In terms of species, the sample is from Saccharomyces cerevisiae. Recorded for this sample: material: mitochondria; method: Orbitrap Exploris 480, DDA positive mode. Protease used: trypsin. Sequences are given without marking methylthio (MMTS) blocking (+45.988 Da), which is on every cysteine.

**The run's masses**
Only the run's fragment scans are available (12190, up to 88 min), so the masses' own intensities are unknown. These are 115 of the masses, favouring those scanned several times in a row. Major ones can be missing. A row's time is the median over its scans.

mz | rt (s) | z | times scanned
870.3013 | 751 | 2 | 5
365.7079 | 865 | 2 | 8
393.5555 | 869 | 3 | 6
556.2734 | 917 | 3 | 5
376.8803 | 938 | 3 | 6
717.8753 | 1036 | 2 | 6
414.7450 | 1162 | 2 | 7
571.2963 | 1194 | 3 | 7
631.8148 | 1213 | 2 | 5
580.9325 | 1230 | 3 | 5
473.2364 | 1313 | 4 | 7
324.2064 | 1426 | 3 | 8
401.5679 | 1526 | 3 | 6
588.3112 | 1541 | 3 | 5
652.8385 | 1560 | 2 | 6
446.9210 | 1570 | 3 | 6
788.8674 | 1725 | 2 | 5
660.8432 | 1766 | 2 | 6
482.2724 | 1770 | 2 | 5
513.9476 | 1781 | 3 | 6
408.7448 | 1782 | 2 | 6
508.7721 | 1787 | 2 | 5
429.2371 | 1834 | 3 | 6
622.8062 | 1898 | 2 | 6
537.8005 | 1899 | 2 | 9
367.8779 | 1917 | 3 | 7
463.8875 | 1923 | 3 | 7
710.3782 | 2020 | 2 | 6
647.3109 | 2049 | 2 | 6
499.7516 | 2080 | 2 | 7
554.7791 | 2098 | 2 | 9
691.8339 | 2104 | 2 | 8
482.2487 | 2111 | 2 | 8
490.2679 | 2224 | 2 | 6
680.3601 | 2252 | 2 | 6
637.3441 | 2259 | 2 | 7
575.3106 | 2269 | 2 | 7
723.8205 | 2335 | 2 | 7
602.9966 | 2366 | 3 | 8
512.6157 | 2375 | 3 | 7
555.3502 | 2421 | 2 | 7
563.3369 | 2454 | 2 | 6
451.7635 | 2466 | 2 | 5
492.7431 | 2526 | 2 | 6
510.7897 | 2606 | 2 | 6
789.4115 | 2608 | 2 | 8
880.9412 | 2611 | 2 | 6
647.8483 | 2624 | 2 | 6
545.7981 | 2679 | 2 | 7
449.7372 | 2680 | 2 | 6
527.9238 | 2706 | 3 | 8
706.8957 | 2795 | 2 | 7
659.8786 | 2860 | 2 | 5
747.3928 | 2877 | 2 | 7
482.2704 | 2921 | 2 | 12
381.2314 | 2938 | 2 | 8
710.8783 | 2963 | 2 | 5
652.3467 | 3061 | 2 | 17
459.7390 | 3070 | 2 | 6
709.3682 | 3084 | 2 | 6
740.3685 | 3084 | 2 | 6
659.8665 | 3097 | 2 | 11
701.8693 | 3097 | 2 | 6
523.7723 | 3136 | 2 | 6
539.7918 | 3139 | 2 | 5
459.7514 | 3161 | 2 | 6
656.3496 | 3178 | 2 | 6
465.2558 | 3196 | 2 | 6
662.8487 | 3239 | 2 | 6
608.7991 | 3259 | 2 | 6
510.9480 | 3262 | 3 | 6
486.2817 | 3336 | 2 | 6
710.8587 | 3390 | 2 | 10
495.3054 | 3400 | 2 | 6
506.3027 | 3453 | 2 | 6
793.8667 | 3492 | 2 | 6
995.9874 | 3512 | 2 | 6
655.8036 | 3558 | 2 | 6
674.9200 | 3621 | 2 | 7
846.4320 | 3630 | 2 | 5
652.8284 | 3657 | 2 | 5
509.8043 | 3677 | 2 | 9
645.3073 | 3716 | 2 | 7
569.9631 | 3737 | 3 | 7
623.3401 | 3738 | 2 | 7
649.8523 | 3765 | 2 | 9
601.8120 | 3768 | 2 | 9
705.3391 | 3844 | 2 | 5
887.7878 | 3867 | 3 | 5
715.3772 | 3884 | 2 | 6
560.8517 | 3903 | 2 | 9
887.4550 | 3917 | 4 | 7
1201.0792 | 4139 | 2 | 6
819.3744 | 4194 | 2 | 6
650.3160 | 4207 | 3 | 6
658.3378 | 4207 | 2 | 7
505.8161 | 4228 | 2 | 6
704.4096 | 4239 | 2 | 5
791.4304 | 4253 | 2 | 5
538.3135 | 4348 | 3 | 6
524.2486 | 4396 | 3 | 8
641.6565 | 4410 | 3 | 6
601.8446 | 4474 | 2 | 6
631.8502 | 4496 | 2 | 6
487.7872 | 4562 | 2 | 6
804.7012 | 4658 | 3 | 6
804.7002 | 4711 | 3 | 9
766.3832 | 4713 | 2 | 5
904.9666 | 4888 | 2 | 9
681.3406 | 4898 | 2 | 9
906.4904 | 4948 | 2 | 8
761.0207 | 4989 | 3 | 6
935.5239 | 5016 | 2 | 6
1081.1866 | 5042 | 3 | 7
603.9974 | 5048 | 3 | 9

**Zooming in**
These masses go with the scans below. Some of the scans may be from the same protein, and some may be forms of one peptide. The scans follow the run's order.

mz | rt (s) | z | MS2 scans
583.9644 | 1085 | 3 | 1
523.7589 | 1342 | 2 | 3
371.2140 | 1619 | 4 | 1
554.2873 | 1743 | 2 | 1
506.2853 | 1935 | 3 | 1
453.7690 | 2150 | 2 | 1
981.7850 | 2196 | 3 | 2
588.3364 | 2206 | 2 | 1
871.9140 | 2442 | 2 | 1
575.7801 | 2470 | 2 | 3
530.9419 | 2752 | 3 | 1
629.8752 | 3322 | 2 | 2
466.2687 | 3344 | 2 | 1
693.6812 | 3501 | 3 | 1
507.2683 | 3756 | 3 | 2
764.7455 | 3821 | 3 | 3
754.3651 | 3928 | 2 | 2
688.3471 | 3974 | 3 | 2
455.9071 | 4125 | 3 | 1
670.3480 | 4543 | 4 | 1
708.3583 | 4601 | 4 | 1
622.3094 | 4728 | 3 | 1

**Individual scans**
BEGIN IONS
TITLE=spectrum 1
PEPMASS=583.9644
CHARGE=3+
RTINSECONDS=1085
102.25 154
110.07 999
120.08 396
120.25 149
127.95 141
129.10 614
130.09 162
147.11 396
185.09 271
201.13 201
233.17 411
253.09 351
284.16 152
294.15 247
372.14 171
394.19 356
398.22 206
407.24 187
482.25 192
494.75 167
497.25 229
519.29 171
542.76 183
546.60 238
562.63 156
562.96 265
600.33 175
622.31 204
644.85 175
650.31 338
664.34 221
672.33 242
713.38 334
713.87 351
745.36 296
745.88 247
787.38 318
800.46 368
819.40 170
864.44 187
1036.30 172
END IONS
Fragment ions:
147.11,y1 +K
294.15,y2 +M(ox)
407.24,y3 +L
664.34,y5 +EQ
864.44,y7 +TV
745.36,y12^2
497.25,y12^3
398.22,b3 +IFH
650.31,b5 +DH
394.19,b6^2 +H
672.33,b11^2
129.10,y1-18
130.09,y1-17
800.46,y7-64
233.17,a2
562.63,parent-64^3
201.13,int VT
253.09,int HD
110.07,imm. H
120.08,imm. F
562.96,parent-64^3 13C
Candidate: IFHDHHVTVEQLM(ox)K
How sure: confident
Competing matches: none found

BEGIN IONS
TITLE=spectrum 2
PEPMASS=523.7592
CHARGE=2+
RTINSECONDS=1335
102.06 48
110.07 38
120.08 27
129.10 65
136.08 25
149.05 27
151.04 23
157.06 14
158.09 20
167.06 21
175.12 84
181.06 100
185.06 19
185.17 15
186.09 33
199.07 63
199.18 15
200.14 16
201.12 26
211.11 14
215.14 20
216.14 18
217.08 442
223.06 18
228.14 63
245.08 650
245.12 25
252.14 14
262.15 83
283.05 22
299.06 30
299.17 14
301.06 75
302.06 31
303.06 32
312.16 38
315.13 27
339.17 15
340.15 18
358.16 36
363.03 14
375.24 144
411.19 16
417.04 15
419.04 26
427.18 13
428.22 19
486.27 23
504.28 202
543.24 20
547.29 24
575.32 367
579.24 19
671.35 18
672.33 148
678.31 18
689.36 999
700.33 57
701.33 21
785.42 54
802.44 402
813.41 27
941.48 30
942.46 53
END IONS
Fragment ions:
175.12,y1 +R
262.15,y2 +S
375.24,y3 +I
504.28,y4 +E
575.32,y5 +A
689.36,y6 +N
802.44,y7 +I
245.08,b2 +DE
358.16,b3 +I
543.24,b5 +NA
158.09,y1-17
245.12,y2-17
486.27,y4-18
671.35,y6-18
672.33,y6-17
785.42,y7-17
340.15,b3-18
217.08,a2
186.09,int NA
200.14,int IN-28
201.12,int IS
228.14,int IN
299.17,int INA
315.13,int NAE
428.22,int EINA
102.06,imm. E
Candidate: DEINAEISR
How sure: confident
Competing matches: none found

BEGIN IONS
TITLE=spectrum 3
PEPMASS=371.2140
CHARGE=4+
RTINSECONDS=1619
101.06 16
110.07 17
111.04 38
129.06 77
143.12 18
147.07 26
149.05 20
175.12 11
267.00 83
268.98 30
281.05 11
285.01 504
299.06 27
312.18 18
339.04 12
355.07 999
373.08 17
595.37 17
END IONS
Fragment ions:
175.12,y1 +R
312.18,y2 +H
595.37,y5 +GLI
143.12,a2
110.07,imm. H
Candidate: GLHELHSIGLIHR
How sure: probable
Competing matches: none found

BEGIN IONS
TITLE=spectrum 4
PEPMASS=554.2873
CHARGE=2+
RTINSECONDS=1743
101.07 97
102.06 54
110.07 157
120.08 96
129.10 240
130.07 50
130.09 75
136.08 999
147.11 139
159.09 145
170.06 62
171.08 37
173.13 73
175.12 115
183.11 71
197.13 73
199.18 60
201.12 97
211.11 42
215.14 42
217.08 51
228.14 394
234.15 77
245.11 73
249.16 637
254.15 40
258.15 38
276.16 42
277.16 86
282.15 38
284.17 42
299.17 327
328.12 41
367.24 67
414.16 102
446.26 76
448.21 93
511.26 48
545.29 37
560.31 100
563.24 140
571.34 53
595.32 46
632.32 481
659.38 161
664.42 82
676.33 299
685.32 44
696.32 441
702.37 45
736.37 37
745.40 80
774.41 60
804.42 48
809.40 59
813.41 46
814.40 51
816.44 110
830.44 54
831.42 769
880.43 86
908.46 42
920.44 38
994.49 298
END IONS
Fragment ions:
147.11,y1 +K
276.16,y2 +E
446.26,y4 +GL
560.31,y5 +N
659.38,y6 +V
774.41,y7 +D
831.42,y8 +G
994.49,y9 +Y
277.16,b2 +LY
129.10,y1-18
130.09,y1-17
258.15,y2-18
813.41,y8-18
814.40,b8-18
249.16,a2
102.06,imm. E
136.08,imm. Y
Candidate: LYGDVNGLEK
How sure: confident
Competing matches: none found

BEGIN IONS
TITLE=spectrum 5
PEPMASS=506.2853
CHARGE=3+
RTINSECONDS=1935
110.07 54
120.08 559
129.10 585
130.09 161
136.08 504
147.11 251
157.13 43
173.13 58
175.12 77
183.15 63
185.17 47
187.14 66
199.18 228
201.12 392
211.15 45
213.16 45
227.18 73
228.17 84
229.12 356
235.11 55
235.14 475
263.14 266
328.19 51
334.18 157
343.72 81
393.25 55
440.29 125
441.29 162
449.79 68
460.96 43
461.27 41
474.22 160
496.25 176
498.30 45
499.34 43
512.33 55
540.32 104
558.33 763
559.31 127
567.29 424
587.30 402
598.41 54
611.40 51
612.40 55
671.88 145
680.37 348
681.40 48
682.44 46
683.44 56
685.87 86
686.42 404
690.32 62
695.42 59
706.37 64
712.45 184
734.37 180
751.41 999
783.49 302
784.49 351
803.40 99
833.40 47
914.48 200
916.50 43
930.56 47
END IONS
Fragment ions:
147.11,y1 +K
499.34,y4 +RPV
598.41,y5 +V
712.45,y6 +N
783.49,y7 +A
930.56,y8 +F
474.22,b4
587.30,b5 +L
734.37,b6 +F
685.87,b12^2
129.10,y1-18
130.09,y1-17
228.17,y2-18
695.42,y6-17
671.88,y12-18^2
559.31,a5
120.08,imm. F
Candidate: REMGLFANVRPVK
How sure: confident
Competing matches: none found
Looks chimeric with: VYALAYASR (2+), giving y1 175.12, b2 263.14, b3 334.18, y4 496.25, y5 567.29, y6 680.37, y7 751.41, y8 914.48

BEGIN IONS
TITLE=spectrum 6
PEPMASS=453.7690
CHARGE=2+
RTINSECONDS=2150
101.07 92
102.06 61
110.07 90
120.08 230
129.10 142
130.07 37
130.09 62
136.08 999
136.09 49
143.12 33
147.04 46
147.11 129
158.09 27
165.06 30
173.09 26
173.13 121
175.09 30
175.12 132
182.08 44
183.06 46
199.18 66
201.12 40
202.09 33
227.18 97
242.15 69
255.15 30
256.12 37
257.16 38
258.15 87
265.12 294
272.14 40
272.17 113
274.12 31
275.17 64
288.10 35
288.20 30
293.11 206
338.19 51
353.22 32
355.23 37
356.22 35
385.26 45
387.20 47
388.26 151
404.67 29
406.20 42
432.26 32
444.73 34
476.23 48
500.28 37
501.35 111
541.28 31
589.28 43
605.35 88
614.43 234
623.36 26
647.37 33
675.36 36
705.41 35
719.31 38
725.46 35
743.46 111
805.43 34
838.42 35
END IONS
Fragment ions:
147.11,y1 +K
275.17,y2 +Q
388.26,y3 +L
614.43,y5 +II
293.11,b2 +YE
406.20,b3 +I
129.10,y1-18
130.09,y1-17
257.16,y2-18
258.15,y2-17
725.46,y6-18
265.12,a2
199.18,int II-28
227.18,int II
242.15,int LQ
101.07,imm. Q
102.06,imm. E
136.08,imm. Y
Candidate: YEIILQK
How sure: confident
Competing matches: none found

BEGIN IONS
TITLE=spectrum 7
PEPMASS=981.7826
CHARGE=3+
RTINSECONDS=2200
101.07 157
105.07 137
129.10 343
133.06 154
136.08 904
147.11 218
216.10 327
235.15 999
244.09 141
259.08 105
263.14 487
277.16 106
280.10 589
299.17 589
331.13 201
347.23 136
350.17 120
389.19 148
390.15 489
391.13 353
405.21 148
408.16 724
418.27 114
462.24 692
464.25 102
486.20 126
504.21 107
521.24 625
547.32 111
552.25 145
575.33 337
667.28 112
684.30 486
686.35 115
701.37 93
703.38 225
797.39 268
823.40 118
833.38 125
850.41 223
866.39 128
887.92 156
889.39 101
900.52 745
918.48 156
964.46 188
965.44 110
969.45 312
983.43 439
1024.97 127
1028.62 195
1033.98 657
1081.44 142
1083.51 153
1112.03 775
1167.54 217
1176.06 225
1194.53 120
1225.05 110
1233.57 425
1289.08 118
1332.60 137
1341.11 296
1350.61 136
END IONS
Fragment ions:
147.11,y1 +K
347.23,y3 +SI
418.27,y4 +A
900.52,y9
1028.62,y10 +K
701.37,y13^2 +EED
823.40,y15^2 +ED
887.92,y16^2 +E
969.45,y17^2 +Y
1033.98,y18^2 +E
1083.51,y19^2 +V
1112.03,y20^2 +G
1176.06,y21^2 +Q
1233.57,y22^2 +D
1341.11,y24^2 +SQ
263.14,b2 +VY
350.17,b3 +S
129.10,y1-18
1024.97,y18-18^2
1167.54,y21-17^2
1225.05,y22-17^2
1289.08,y23-17^2
1332.60,y24-17^2
235.15,a2
216.10,int SQ
244.09,int QD
331.13,int SQD
101.07,imm. Q
136.08,imm. Y
Candidate: VYSQDQGVEYEEDEEDKPNLSAASIK
How sure: confident
Competing matches: none found

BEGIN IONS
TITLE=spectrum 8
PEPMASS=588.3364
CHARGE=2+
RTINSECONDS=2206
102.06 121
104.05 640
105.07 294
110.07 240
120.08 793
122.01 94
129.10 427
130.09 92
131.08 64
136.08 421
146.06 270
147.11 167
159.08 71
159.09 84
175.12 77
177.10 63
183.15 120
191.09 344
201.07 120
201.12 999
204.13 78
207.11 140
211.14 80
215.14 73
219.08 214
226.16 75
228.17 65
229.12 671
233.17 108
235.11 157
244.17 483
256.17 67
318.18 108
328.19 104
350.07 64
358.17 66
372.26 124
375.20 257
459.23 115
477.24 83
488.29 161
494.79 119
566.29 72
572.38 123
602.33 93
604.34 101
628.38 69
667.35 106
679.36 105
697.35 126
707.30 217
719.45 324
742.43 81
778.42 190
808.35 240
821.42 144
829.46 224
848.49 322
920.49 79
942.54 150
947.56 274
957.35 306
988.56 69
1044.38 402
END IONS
Fragment ions:
147.11,y1 +K
244.17,y2 +P
372.26,y3 +K
829.46,y7
129.10,y1-18
130.09,y1-17
104.05,imm. M
120.08,imm. F
Candidate: KAFPNM(ox)VKPK
How sure: probable
Competing matches: none found

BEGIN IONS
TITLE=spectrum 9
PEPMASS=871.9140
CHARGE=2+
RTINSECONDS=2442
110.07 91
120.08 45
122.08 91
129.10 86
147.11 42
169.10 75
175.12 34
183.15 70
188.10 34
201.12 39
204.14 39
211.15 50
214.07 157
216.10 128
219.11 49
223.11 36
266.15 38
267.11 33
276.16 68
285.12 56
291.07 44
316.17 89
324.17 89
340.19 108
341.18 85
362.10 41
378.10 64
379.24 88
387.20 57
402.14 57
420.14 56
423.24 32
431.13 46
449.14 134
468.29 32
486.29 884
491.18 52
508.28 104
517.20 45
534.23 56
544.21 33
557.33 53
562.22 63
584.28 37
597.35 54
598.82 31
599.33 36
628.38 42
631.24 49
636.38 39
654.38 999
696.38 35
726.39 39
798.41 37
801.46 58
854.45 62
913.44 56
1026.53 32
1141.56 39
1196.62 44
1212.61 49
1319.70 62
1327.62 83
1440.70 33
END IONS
Fragment ions:
147.11,y1 +K
584.28,y5
798.41,y7 +TI
913.44,y8 +D
1026.53,y9 +I
1141.56,y10 +D
1212.61,y11 +A
1327.62,y12 +D
1440.70,y13 +I
216.10,b2 +NT
129.10,y1-18
324.17,y3-17
285.12,b3-18
188.10,a2
110.07,imm. H
Candidate: NTSIDADIDTIENGHK
How sure: probable
Competing matches: none found

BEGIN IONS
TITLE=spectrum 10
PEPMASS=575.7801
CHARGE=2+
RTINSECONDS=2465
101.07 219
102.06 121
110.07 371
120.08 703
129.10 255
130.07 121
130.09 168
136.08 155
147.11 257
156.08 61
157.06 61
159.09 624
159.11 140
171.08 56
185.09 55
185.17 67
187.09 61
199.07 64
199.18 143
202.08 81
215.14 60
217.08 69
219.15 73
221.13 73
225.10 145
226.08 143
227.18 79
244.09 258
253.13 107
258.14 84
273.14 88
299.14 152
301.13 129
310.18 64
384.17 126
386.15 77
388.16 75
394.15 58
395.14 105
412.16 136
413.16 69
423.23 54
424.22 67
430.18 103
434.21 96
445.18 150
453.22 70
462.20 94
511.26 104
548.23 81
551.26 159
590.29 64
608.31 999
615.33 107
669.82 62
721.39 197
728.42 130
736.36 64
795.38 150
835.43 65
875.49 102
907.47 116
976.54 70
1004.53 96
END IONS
Fragment ions:
147.11,y1 +K
310.18,y2 +Y
424.22,y3 +N
511.26,y4 +S
608.31,y5 +P
721.39,y6 +L
907.47,y7 +W
244.09,b2 +EN
430.18,b3 +W
129.10,y1-18
130.09,y1-17
590.29,y5-18
226.08,b2-18
412.16,b3-18
102.06,a1
299.14,int PSN
462.20,int PSNY
136.08,imm. Y
159.09,imm. W
Candidate: ENWLPSNYK
How sure: confident
Competing matches: none found

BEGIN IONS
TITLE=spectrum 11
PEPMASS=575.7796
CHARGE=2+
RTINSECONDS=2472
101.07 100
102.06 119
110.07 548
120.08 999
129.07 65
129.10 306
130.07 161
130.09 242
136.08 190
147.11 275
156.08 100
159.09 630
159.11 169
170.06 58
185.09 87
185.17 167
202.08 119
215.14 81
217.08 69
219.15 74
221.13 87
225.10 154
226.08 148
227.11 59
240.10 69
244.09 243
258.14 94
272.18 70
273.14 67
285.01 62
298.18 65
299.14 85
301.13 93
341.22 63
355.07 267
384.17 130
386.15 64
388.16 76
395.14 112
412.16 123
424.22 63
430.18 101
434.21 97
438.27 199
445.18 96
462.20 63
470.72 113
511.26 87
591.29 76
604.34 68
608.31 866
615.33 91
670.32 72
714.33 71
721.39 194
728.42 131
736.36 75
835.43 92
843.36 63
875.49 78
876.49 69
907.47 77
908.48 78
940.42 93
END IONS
The same precursor as scan 10 and at about the same time. Shared peaks include that scan's b2, b3, y1, y3, y4, y5, y6 and y7.
Fragment ions:
147.11,y1 +K
424.22,y3 +NY
511.26,y4 +S
608.31,y5 +P
721.39,y6 +L
907.47,y7 +W
244.09,b2 +EN
430.18,b3 +W
129.10,y1-18
130.09,y1-17
226.08,b2-18
412.16,b3-18
102.06,a1
298.18,int LPS
299.14,int PSN
462.20,int PSNY
136.08,imm. Y
159.09,imm. W
908.48,y7 13C
Candidate: ENWLPSNYK
How sure: confident
Competing matches: none found

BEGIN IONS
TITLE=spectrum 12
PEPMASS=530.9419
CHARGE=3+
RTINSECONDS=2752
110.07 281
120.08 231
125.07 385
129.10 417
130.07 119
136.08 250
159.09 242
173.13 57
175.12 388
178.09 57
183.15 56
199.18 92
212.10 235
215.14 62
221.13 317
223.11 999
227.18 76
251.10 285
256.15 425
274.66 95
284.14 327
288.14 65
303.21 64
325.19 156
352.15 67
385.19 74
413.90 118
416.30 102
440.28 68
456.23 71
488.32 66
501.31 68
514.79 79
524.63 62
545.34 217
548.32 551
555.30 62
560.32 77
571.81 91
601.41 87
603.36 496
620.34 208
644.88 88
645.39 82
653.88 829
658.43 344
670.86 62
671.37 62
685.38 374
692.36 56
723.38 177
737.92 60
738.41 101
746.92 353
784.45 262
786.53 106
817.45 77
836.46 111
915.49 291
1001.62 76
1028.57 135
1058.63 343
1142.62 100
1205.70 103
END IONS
Fragment ions:
175.12,y1 +R
548.32,y4 +PYL
274.66,y4^2
685.38,y5 +H
784.45,y6 +V
915.49,y7 +M
1028.57,y8 +L
514.79,y8^2
1142.62,y9 +N
571.81,y9^2
620.34,y10^2 +P
413.90,y10^3
670.86,y11^2 +T
251.10,b2 +SY
352.15,b3 +T
223.11,a2
325.19,int PNL
456.23,int PNLM
555.30,int PNLMV
692.36,int PNLMVH
110.07,imm. H
136.08,imm. Y
671.37,y11^2 13C
Candidate: SYTPNLMVHPYLR
How sure: confident
Competing matches: none found

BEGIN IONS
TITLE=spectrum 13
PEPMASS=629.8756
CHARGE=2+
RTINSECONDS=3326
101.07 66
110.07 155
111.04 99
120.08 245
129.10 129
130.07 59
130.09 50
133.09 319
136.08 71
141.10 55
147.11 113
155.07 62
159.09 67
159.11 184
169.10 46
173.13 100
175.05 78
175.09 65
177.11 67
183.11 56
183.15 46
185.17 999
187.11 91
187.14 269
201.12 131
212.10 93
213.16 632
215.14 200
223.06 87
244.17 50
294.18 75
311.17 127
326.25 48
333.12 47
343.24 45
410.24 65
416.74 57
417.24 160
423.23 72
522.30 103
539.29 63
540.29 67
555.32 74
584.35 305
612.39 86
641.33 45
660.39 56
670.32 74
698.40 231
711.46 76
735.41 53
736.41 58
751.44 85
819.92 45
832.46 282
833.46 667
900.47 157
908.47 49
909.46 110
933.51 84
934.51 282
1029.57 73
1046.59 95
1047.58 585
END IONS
Fragment ions:
147.11,y1 +K
294.18,y2 +F
423.23,y3 +E
522.30,y4 +V
735.41,y6 +NV
832.46,y7 +P
416.74,y7^2
933.51,y8 +T
1046.59,y9 +L
213.16,b2 +VI
326.25,b3 +L
129.10,y1-18
130.09,y1-17
1029.57,y9-17
185.17,a2
311.17,int PNV
410.24,int PNVV
539.29,int PNVVE
120.08,imm. F
Candidate: VILTPNVVEFK
How sure: confident
Competing matches: none found

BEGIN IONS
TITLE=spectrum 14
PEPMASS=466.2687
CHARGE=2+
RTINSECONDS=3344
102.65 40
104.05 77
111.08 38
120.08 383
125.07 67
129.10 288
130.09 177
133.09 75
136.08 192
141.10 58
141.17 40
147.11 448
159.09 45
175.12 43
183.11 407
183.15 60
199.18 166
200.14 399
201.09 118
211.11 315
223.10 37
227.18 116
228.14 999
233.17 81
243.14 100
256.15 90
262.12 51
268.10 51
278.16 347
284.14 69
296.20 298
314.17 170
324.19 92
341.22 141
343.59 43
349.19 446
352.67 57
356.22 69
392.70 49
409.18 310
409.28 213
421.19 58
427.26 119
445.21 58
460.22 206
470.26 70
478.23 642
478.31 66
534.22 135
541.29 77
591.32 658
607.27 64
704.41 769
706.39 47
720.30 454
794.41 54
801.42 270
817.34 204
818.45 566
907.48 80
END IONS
Fragment ions:
147.11,y1 +K
278.16,y2 +M
349.19,y3 +A
478.23,y4 +E
591.32,y5 +L
704.41,y6 +L
818.45,y7 +N
228.14,b2 +LN
341.22,b3 +L
129.10,y1-18
130.09,y1-17
460.22,y4-18
801.42,y7-17
211.11,b2-17
324.19,b3-17
200.14,a2
199.18,int LL-28
201.09,int EA
227.18,int LL
243.14,int LE
314.17,int LEA
356.22,int LLE
427.26,int LLEA
445.21,int LEAM
470.26,int NLLE
104.05,imm. M
Candidate: LNLLEAMK
How sure: confident
Competing matches: none found

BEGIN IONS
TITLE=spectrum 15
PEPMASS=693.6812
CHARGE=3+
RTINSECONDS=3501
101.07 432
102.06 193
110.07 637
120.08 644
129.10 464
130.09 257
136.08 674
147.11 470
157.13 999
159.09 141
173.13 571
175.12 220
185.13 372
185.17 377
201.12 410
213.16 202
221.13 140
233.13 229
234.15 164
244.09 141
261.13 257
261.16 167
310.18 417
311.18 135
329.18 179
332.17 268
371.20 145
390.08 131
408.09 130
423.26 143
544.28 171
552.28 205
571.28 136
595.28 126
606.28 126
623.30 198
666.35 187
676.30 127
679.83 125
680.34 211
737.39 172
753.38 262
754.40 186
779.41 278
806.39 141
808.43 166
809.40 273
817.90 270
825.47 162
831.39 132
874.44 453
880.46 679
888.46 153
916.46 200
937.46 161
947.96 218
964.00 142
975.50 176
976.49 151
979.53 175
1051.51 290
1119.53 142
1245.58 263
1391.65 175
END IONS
Fragment ions:
147.11,y1 +K
310.18,y2 +Y
423.26,y3 +I
666.35,y5 +QD
737.39,y6 +A
808.43,y7 +A
937.46,y8 +E
1051.51,y9 +N
1245.58,y11 +GH
623.30,y11^2
679.83,y12^2 +L
753.38,y13^2 +F
817.90,y14^2 +E
874.44,y15^2 +L
947.96,y16^2 +M(ox)
185.13,b2 +AL
332.17,b3 +M(ox)
129.10,y1-18
130.09,y1-17
157.13,a2
233.13,int LM(ox)-28
244.09,int NE
261.13,int LM(ox)
261.16,int FL
101.07,imm. Q
102.06,imm. E
110.07,imm. H
120.08,imm. F
136.08,imm. Y
Candidate: ALM(ox)LEFLGHNEAAQDIYK
How sure: confident
Competing matches: none found

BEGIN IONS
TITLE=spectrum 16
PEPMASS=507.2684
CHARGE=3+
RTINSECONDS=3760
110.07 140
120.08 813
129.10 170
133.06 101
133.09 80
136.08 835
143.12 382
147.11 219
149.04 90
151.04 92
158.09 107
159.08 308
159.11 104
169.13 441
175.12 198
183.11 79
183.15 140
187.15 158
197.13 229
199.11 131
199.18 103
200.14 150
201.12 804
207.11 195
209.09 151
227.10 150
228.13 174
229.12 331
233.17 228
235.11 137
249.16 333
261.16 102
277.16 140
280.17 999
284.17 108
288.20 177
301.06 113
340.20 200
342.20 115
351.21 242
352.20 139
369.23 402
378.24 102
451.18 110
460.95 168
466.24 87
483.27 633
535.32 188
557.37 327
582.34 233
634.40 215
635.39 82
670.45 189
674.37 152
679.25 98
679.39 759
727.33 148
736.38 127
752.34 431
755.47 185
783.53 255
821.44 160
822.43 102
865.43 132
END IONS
Fragment ions:
175.12,y1 +R
369.23,y3 +PP
483.27,y4 +N
582.34,y5 +V
679.39,y6 +P
340.20,y6^2
277.16,b2 +YI
727.33,b6
158.09,y1-17
352.20,y3-17
466.24,y4-17
249.16,a2
451.18,int SFTD
120.08,imm. F
136.08,imm. Y
Candidate: YISFTDLPVNPPR as its M+1 isotope
How sure: probable
Competing matches: none found

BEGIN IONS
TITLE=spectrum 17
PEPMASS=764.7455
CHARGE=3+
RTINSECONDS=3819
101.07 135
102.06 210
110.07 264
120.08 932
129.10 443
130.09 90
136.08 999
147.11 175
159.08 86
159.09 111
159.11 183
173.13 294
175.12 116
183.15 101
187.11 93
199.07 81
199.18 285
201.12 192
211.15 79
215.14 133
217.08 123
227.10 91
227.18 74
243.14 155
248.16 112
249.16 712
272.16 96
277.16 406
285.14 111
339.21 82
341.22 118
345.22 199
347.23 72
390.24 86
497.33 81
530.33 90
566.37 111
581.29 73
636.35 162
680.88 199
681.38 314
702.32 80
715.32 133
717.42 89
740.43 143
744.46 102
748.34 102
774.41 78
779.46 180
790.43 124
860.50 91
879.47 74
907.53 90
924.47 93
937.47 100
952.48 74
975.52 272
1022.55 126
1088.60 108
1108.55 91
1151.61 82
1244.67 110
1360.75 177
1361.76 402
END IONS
Fragment ions:
147.11,y1 +K
248.16,y2 +T
345.22,y3 +P
530.33,y5 +GK
744.46,y7 +TL
907.53,y8 +Y
1022.55,y9 +D
1360.75,y12 +PLQ
680.88,y12^2
277.16,b2 +LY
390.24,b3 +L
129.10,y1-18
130.09,y1-17
249.16,a2
339.21,int PLQ
101.07,imm. Q
102.06,imm. E
136.08,imm. Y
681.38,y12^2 13C
Candidate: LYLELNGEPLQDYTLGKPTK
How sure: confident
Competing matches: none found

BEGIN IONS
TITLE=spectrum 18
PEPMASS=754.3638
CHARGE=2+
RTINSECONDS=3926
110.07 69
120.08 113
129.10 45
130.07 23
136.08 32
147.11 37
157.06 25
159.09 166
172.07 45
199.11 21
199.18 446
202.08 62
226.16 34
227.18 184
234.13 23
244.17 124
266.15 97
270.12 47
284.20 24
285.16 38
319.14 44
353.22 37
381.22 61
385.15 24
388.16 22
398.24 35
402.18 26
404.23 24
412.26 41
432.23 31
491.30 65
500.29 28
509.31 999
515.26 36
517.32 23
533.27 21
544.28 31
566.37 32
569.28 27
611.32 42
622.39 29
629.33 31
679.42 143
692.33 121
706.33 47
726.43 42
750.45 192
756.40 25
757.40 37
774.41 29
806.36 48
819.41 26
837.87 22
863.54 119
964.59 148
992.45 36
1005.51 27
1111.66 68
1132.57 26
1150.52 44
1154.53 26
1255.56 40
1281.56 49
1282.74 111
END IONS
Fragment ions:
147.11,y1 +K
692.33,y6
806.36,y7 +N
992.45,y8 +W
1150.52,y10 +SA
1281.56,y11 +M
227.18,b2 +II
129.10,y1-18
199.18,a2
120.08,imm. F
159.09,imm. W
Candidate: IIMSAWNPADFDK
How sure: confident
Competing matches: none found

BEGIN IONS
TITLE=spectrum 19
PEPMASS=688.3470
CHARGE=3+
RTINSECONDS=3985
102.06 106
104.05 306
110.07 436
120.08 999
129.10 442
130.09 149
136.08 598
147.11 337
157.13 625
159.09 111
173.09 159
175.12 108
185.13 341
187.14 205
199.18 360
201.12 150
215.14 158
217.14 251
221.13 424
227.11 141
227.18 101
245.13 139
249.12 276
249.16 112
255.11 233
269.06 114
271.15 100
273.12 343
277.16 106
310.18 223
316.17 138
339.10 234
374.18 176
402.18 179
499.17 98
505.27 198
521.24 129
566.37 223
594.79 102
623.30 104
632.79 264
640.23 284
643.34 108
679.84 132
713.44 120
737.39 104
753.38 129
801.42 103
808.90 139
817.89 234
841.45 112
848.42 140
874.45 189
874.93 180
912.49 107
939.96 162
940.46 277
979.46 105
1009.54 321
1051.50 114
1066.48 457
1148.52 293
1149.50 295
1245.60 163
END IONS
Against scan 15, this peptide measures about 16.00 Da lighter. Shared peaks include scan 15's y6, y9, y11, y11^2, y12^2, y13^2, y14^2 and y15^2. Moved by the same mass, divided by the ion's charge: scan 15's b3 to 316.17, y16^2 to 939.96.
Fragment ions:
147.11,y1 +K
310.18,y2 +Y
737.39,y6
1051.50,y9 +NEA
594.79,y10^2 +H
1245.60,y11 +G
623.30,y11^2
679.84,y12^2 +L
753.38,y13^2 +F
817.89,y14^2 +E
874.45,y15^2 +L
939.96,y16^2 +M
185.13,b2 +AL
316.17,b3 +M
129.10,y1-18
130.09,y1-17
808.90,y14-18^2
157.13,a2
217.14,int LM-28
245.13,int LM
249.16,int IY-28
277.16,int IY
102.06,imm. E
104.05,imm. M
110.07,imm. H
120.08,imm. F
136.08,imm. Y
940.46,y16^2 13C
Candidate: ALMLEFLGHNEAAQDIYK
How sure: confident
Competing matches: none found

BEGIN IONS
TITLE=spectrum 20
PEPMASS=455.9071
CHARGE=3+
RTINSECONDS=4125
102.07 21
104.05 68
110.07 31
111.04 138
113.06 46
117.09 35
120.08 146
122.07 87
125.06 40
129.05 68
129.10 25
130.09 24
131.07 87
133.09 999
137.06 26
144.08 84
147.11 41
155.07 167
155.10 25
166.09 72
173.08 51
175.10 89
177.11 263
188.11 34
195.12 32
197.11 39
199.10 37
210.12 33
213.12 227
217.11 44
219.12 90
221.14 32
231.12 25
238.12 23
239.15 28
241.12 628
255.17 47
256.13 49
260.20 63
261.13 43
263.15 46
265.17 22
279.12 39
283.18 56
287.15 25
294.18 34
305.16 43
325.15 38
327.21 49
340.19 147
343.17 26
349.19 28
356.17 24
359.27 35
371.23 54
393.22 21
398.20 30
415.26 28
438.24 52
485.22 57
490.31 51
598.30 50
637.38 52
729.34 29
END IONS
Fragment ions:
147.11,y1 +K
260.20,y2 +L
359.27,y3 +V
490.31,y4 +M
637.38,y5 +F
356.17,b3 +AFH
485.22,b4 +E
598.30,b5 +L
729.34,b6 +M
129.10,y1-18
130.09,y1-17
104.05,imm. M
110.07,imm. H
120.08,imm. F
Candidate: AFHELMFMVLK
How sure: probable
Competing matches: none found

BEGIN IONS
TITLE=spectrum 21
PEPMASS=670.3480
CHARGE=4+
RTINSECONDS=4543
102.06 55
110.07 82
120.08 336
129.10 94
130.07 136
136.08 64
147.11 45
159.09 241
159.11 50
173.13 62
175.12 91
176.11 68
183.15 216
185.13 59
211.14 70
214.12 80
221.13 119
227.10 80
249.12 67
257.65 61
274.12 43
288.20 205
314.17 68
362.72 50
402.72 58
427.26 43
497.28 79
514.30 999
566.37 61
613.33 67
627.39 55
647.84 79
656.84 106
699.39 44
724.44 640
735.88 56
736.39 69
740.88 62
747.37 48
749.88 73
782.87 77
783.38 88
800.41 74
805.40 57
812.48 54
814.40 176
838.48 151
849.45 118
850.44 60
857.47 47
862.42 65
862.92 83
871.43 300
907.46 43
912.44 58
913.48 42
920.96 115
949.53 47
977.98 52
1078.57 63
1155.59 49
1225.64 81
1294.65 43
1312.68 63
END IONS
Fragment ions:
175.12,y1 +R
288.20,y2 +L
514.30,y4 +PE
257.65,y4^2
627.39,y5 +I
724.44,y6 +P
362.72,y6^2
838.48,y7 +N
249.12,b2 +FT
699.39,b6
812.48,b7 +I
949.53,b8 +H
1078.57,b9 +E
1225.64,b10 +F
613.33,b10^2
1312.68,b11 +S
656.84,b11^2
749.88,b12^2 +W
814.40,b13^2 +E
871.43,b14^2 +N
920.96,b15^2 +V
977.98,b16^2 +N
497.28,y4-17
1294.65,b11-18
647.84,b11-18^2
740.88,b12-18^2
805.40,b13-18^2
862.42,b14-18^2
862.92,b14-17^2
912.44,b15-17^2
221.13,a2
183.15,int PI-28
211.14,int PI
214.12,int NV
227.10,int PE
274.12,int SW
102.06,imm. E
110.07,imm. H
120.08,imm. F
159.09,imm. W
Candidate: FTSLLHIHEFSWENVNPIPELR
How sure: confident
Competing matches: none found

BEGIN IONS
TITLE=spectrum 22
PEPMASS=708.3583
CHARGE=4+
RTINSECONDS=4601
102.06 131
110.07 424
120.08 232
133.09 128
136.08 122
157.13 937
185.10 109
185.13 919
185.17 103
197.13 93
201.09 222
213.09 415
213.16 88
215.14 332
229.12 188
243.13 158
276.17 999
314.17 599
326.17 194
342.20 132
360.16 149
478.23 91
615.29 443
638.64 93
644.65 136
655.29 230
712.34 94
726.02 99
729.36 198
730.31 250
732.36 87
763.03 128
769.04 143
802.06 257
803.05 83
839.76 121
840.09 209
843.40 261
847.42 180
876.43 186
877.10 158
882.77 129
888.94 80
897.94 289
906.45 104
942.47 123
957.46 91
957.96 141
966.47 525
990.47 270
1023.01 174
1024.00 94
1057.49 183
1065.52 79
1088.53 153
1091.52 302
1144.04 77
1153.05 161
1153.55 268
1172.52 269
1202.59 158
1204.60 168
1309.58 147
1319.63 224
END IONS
Fragment ions:
276.17,y2 +TR
478.23,y4 +SD
615.29,y5 +H
730.31,y6 +D
843.40,y7 +I
942.47,y8 +V
1057.49,y9 +D
1172.52,y10 +D
1309.58,y11 +H
655.29,y11^2
847.42,y15^2
897.94,y16^2 +T
966.47,y17^2 +H
644.65,y17^3
1023.01,y18^2 +I
1088.53,y19^2 +M
726.02,y19^3
1153.05,y20^2 +E
769.04,y20^3
1202.59,y21^2 +V
802.06,y21^3
839.76,y22^3 +I
882.77,y23^3 +E
906.45,y24^3 +A
185.13,b2 +LA
314.17,b3 +E
888.94,y16-18^2
957.46,y17-18^2
957.96,y17-17^2
1144.04,y20-18^2
157.13,a2
185.17,int IV-28
201.09,int AE
213.16,int IV
215.14,int EI-28
229.12,int VE
243.13,int EI
342.20,int EIV
102.06,imm. E
110.07,imm. H
840.09,y22^3 13C
1153.55,y20^2 13C
Candidate: LAEIVEMIHTASLLHDDVIDHSDTR
How sure: confident
Competing matches: none found

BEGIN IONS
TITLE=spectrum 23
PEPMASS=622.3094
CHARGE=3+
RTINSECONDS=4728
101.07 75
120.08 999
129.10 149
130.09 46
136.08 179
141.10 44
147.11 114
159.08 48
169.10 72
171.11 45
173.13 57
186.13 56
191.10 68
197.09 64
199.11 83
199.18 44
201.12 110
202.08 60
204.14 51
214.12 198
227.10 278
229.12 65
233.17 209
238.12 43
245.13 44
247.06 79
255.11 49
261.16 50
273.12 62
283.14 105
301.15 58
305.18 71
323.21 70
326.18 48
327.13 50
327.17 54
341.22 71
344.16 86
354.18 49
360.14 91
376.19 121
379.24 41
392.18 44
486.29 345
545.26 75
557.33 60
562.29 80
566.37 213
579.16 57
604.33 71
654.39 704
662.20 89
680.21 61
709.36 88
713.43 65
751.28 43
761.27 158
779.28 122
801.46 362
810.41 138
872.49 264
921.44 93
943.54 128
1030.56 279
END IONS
Fragment ions:
147.11,y1 +K
204.14,y2 +G
305.18,y3 +T
562.29,y5 +QE
709.36,y6 +F
810.41,y7 +T
261.16,b2 +FI
376.19,b3 +D
129.10,y1-18
130.09,y1-17
186.13,y2-18
545.26,y5-17
921.44,y8-17
233.17,a2
392.18,int DLY
101.07,imm. Q
120.08,imm. F
136.08,imm. Y
Candidate: FIDLYAGFQTFQETGK
How sure: confident
Competing matches: none found

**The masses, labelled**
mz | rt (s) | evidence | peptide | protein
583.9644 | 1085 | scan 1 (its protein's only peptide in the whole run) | IFHDHHVTVEQLM(ox)K | ZIM17 (rests on one peptide)
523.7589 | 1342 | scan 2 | DEINAEISR | EIS1
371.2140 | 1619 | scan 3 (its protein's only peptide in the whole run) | GLHELHSIGLIHR | IKS1 (rests on one peptide)
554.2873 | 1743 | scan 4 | LYGDVNGLEK | MPD2
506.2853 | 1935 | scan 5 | REMGLFANVRPVK | LYS12
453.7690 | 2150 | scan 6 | YEIILQK | EXO70
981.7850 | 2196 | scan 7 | VYSQDQGVEYEEDEEDKPNLSAASIK | JEN1
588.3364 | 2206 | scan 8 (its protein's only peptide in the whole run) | KAFPNM(ox)VKPK | YML002W (or a close relative) (rests on one peptide)
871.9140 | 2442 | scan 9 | NTSIDADIDTIENGHK | COQ1
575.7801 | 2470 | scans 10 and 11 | ENWLPSNYK | EXO70
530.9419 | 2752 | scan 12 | SYTPNLMVHPYLR | NNR2
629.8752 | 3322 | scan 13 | VILTPNVVEFK | NNR2
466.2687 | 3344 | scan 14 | LNLLEAMK | EIS1
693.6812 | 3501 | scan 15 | ALM(ox)LEFLGHNEAAQDIYK | LYS12
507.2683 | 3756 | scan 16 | YISFTDLPVNPPR as its M+1 isotope | YNR021W
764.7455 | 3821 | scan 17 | LYLELNGEPLQDYTLGKPTK | YKR070W
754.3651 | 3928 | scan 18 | IIMSAWNPADFDK | CDC21
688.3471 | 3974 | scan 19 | ALMLEFLGHNEAAQDIYK | LYS12
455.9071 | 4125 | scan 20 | AFHELMFMVLK | NOC2
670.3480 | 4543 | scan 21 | FTSLLHIHEFSWENVNPIPELR | JEN1
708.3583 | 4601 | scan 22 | LAEIVEMIHTASLLHDDVIDHSDTR | COQ1
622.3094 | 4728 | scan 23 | FIDLYAGFQTFQETGK | LYS12

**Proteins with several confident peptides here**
- Scans 2 and 14: 2 peptides of Eisosome protein 1 (EIS1, Q05050). These scans cover residues 563-571 and 670-677 of its 843 residues.
- Scans 5, 15, 19 and 23: 3 peptides of Homoisocitrate dehydrogenase, mitochondrial (LYS12, P40495). These scans cover residues 59-74, 115-127 and 321-338 of its 371 residues.
- Scans 6, 10 and 11: 2 peptides of Exocyst complex component EXO70 (EXO70, P19658). These scans cover residues 84-90 and 399-407 of its 623 residues.
- Scans 7 and 21: 2 peptides of Carboxylic acid transporter protein homolog (JEN1, P36035). These scans cover residues 79-104 and 111-132 of its 616 residues.
- Scans 9 and 22: 2 peptides of Hexaprenyl pyrophosphate synthase, mitochondrial (COQ1, P18900). These scans cover residues 178-202 and 261-276 of its 473 residues.
- Scans 12 and 13: 2 peptides of ATP-dependent (S)-NAD(P)H-hydrate dehydratase (NNR2, P36059). These scans cover residues 77-89 and 177-187 of its 337 residues.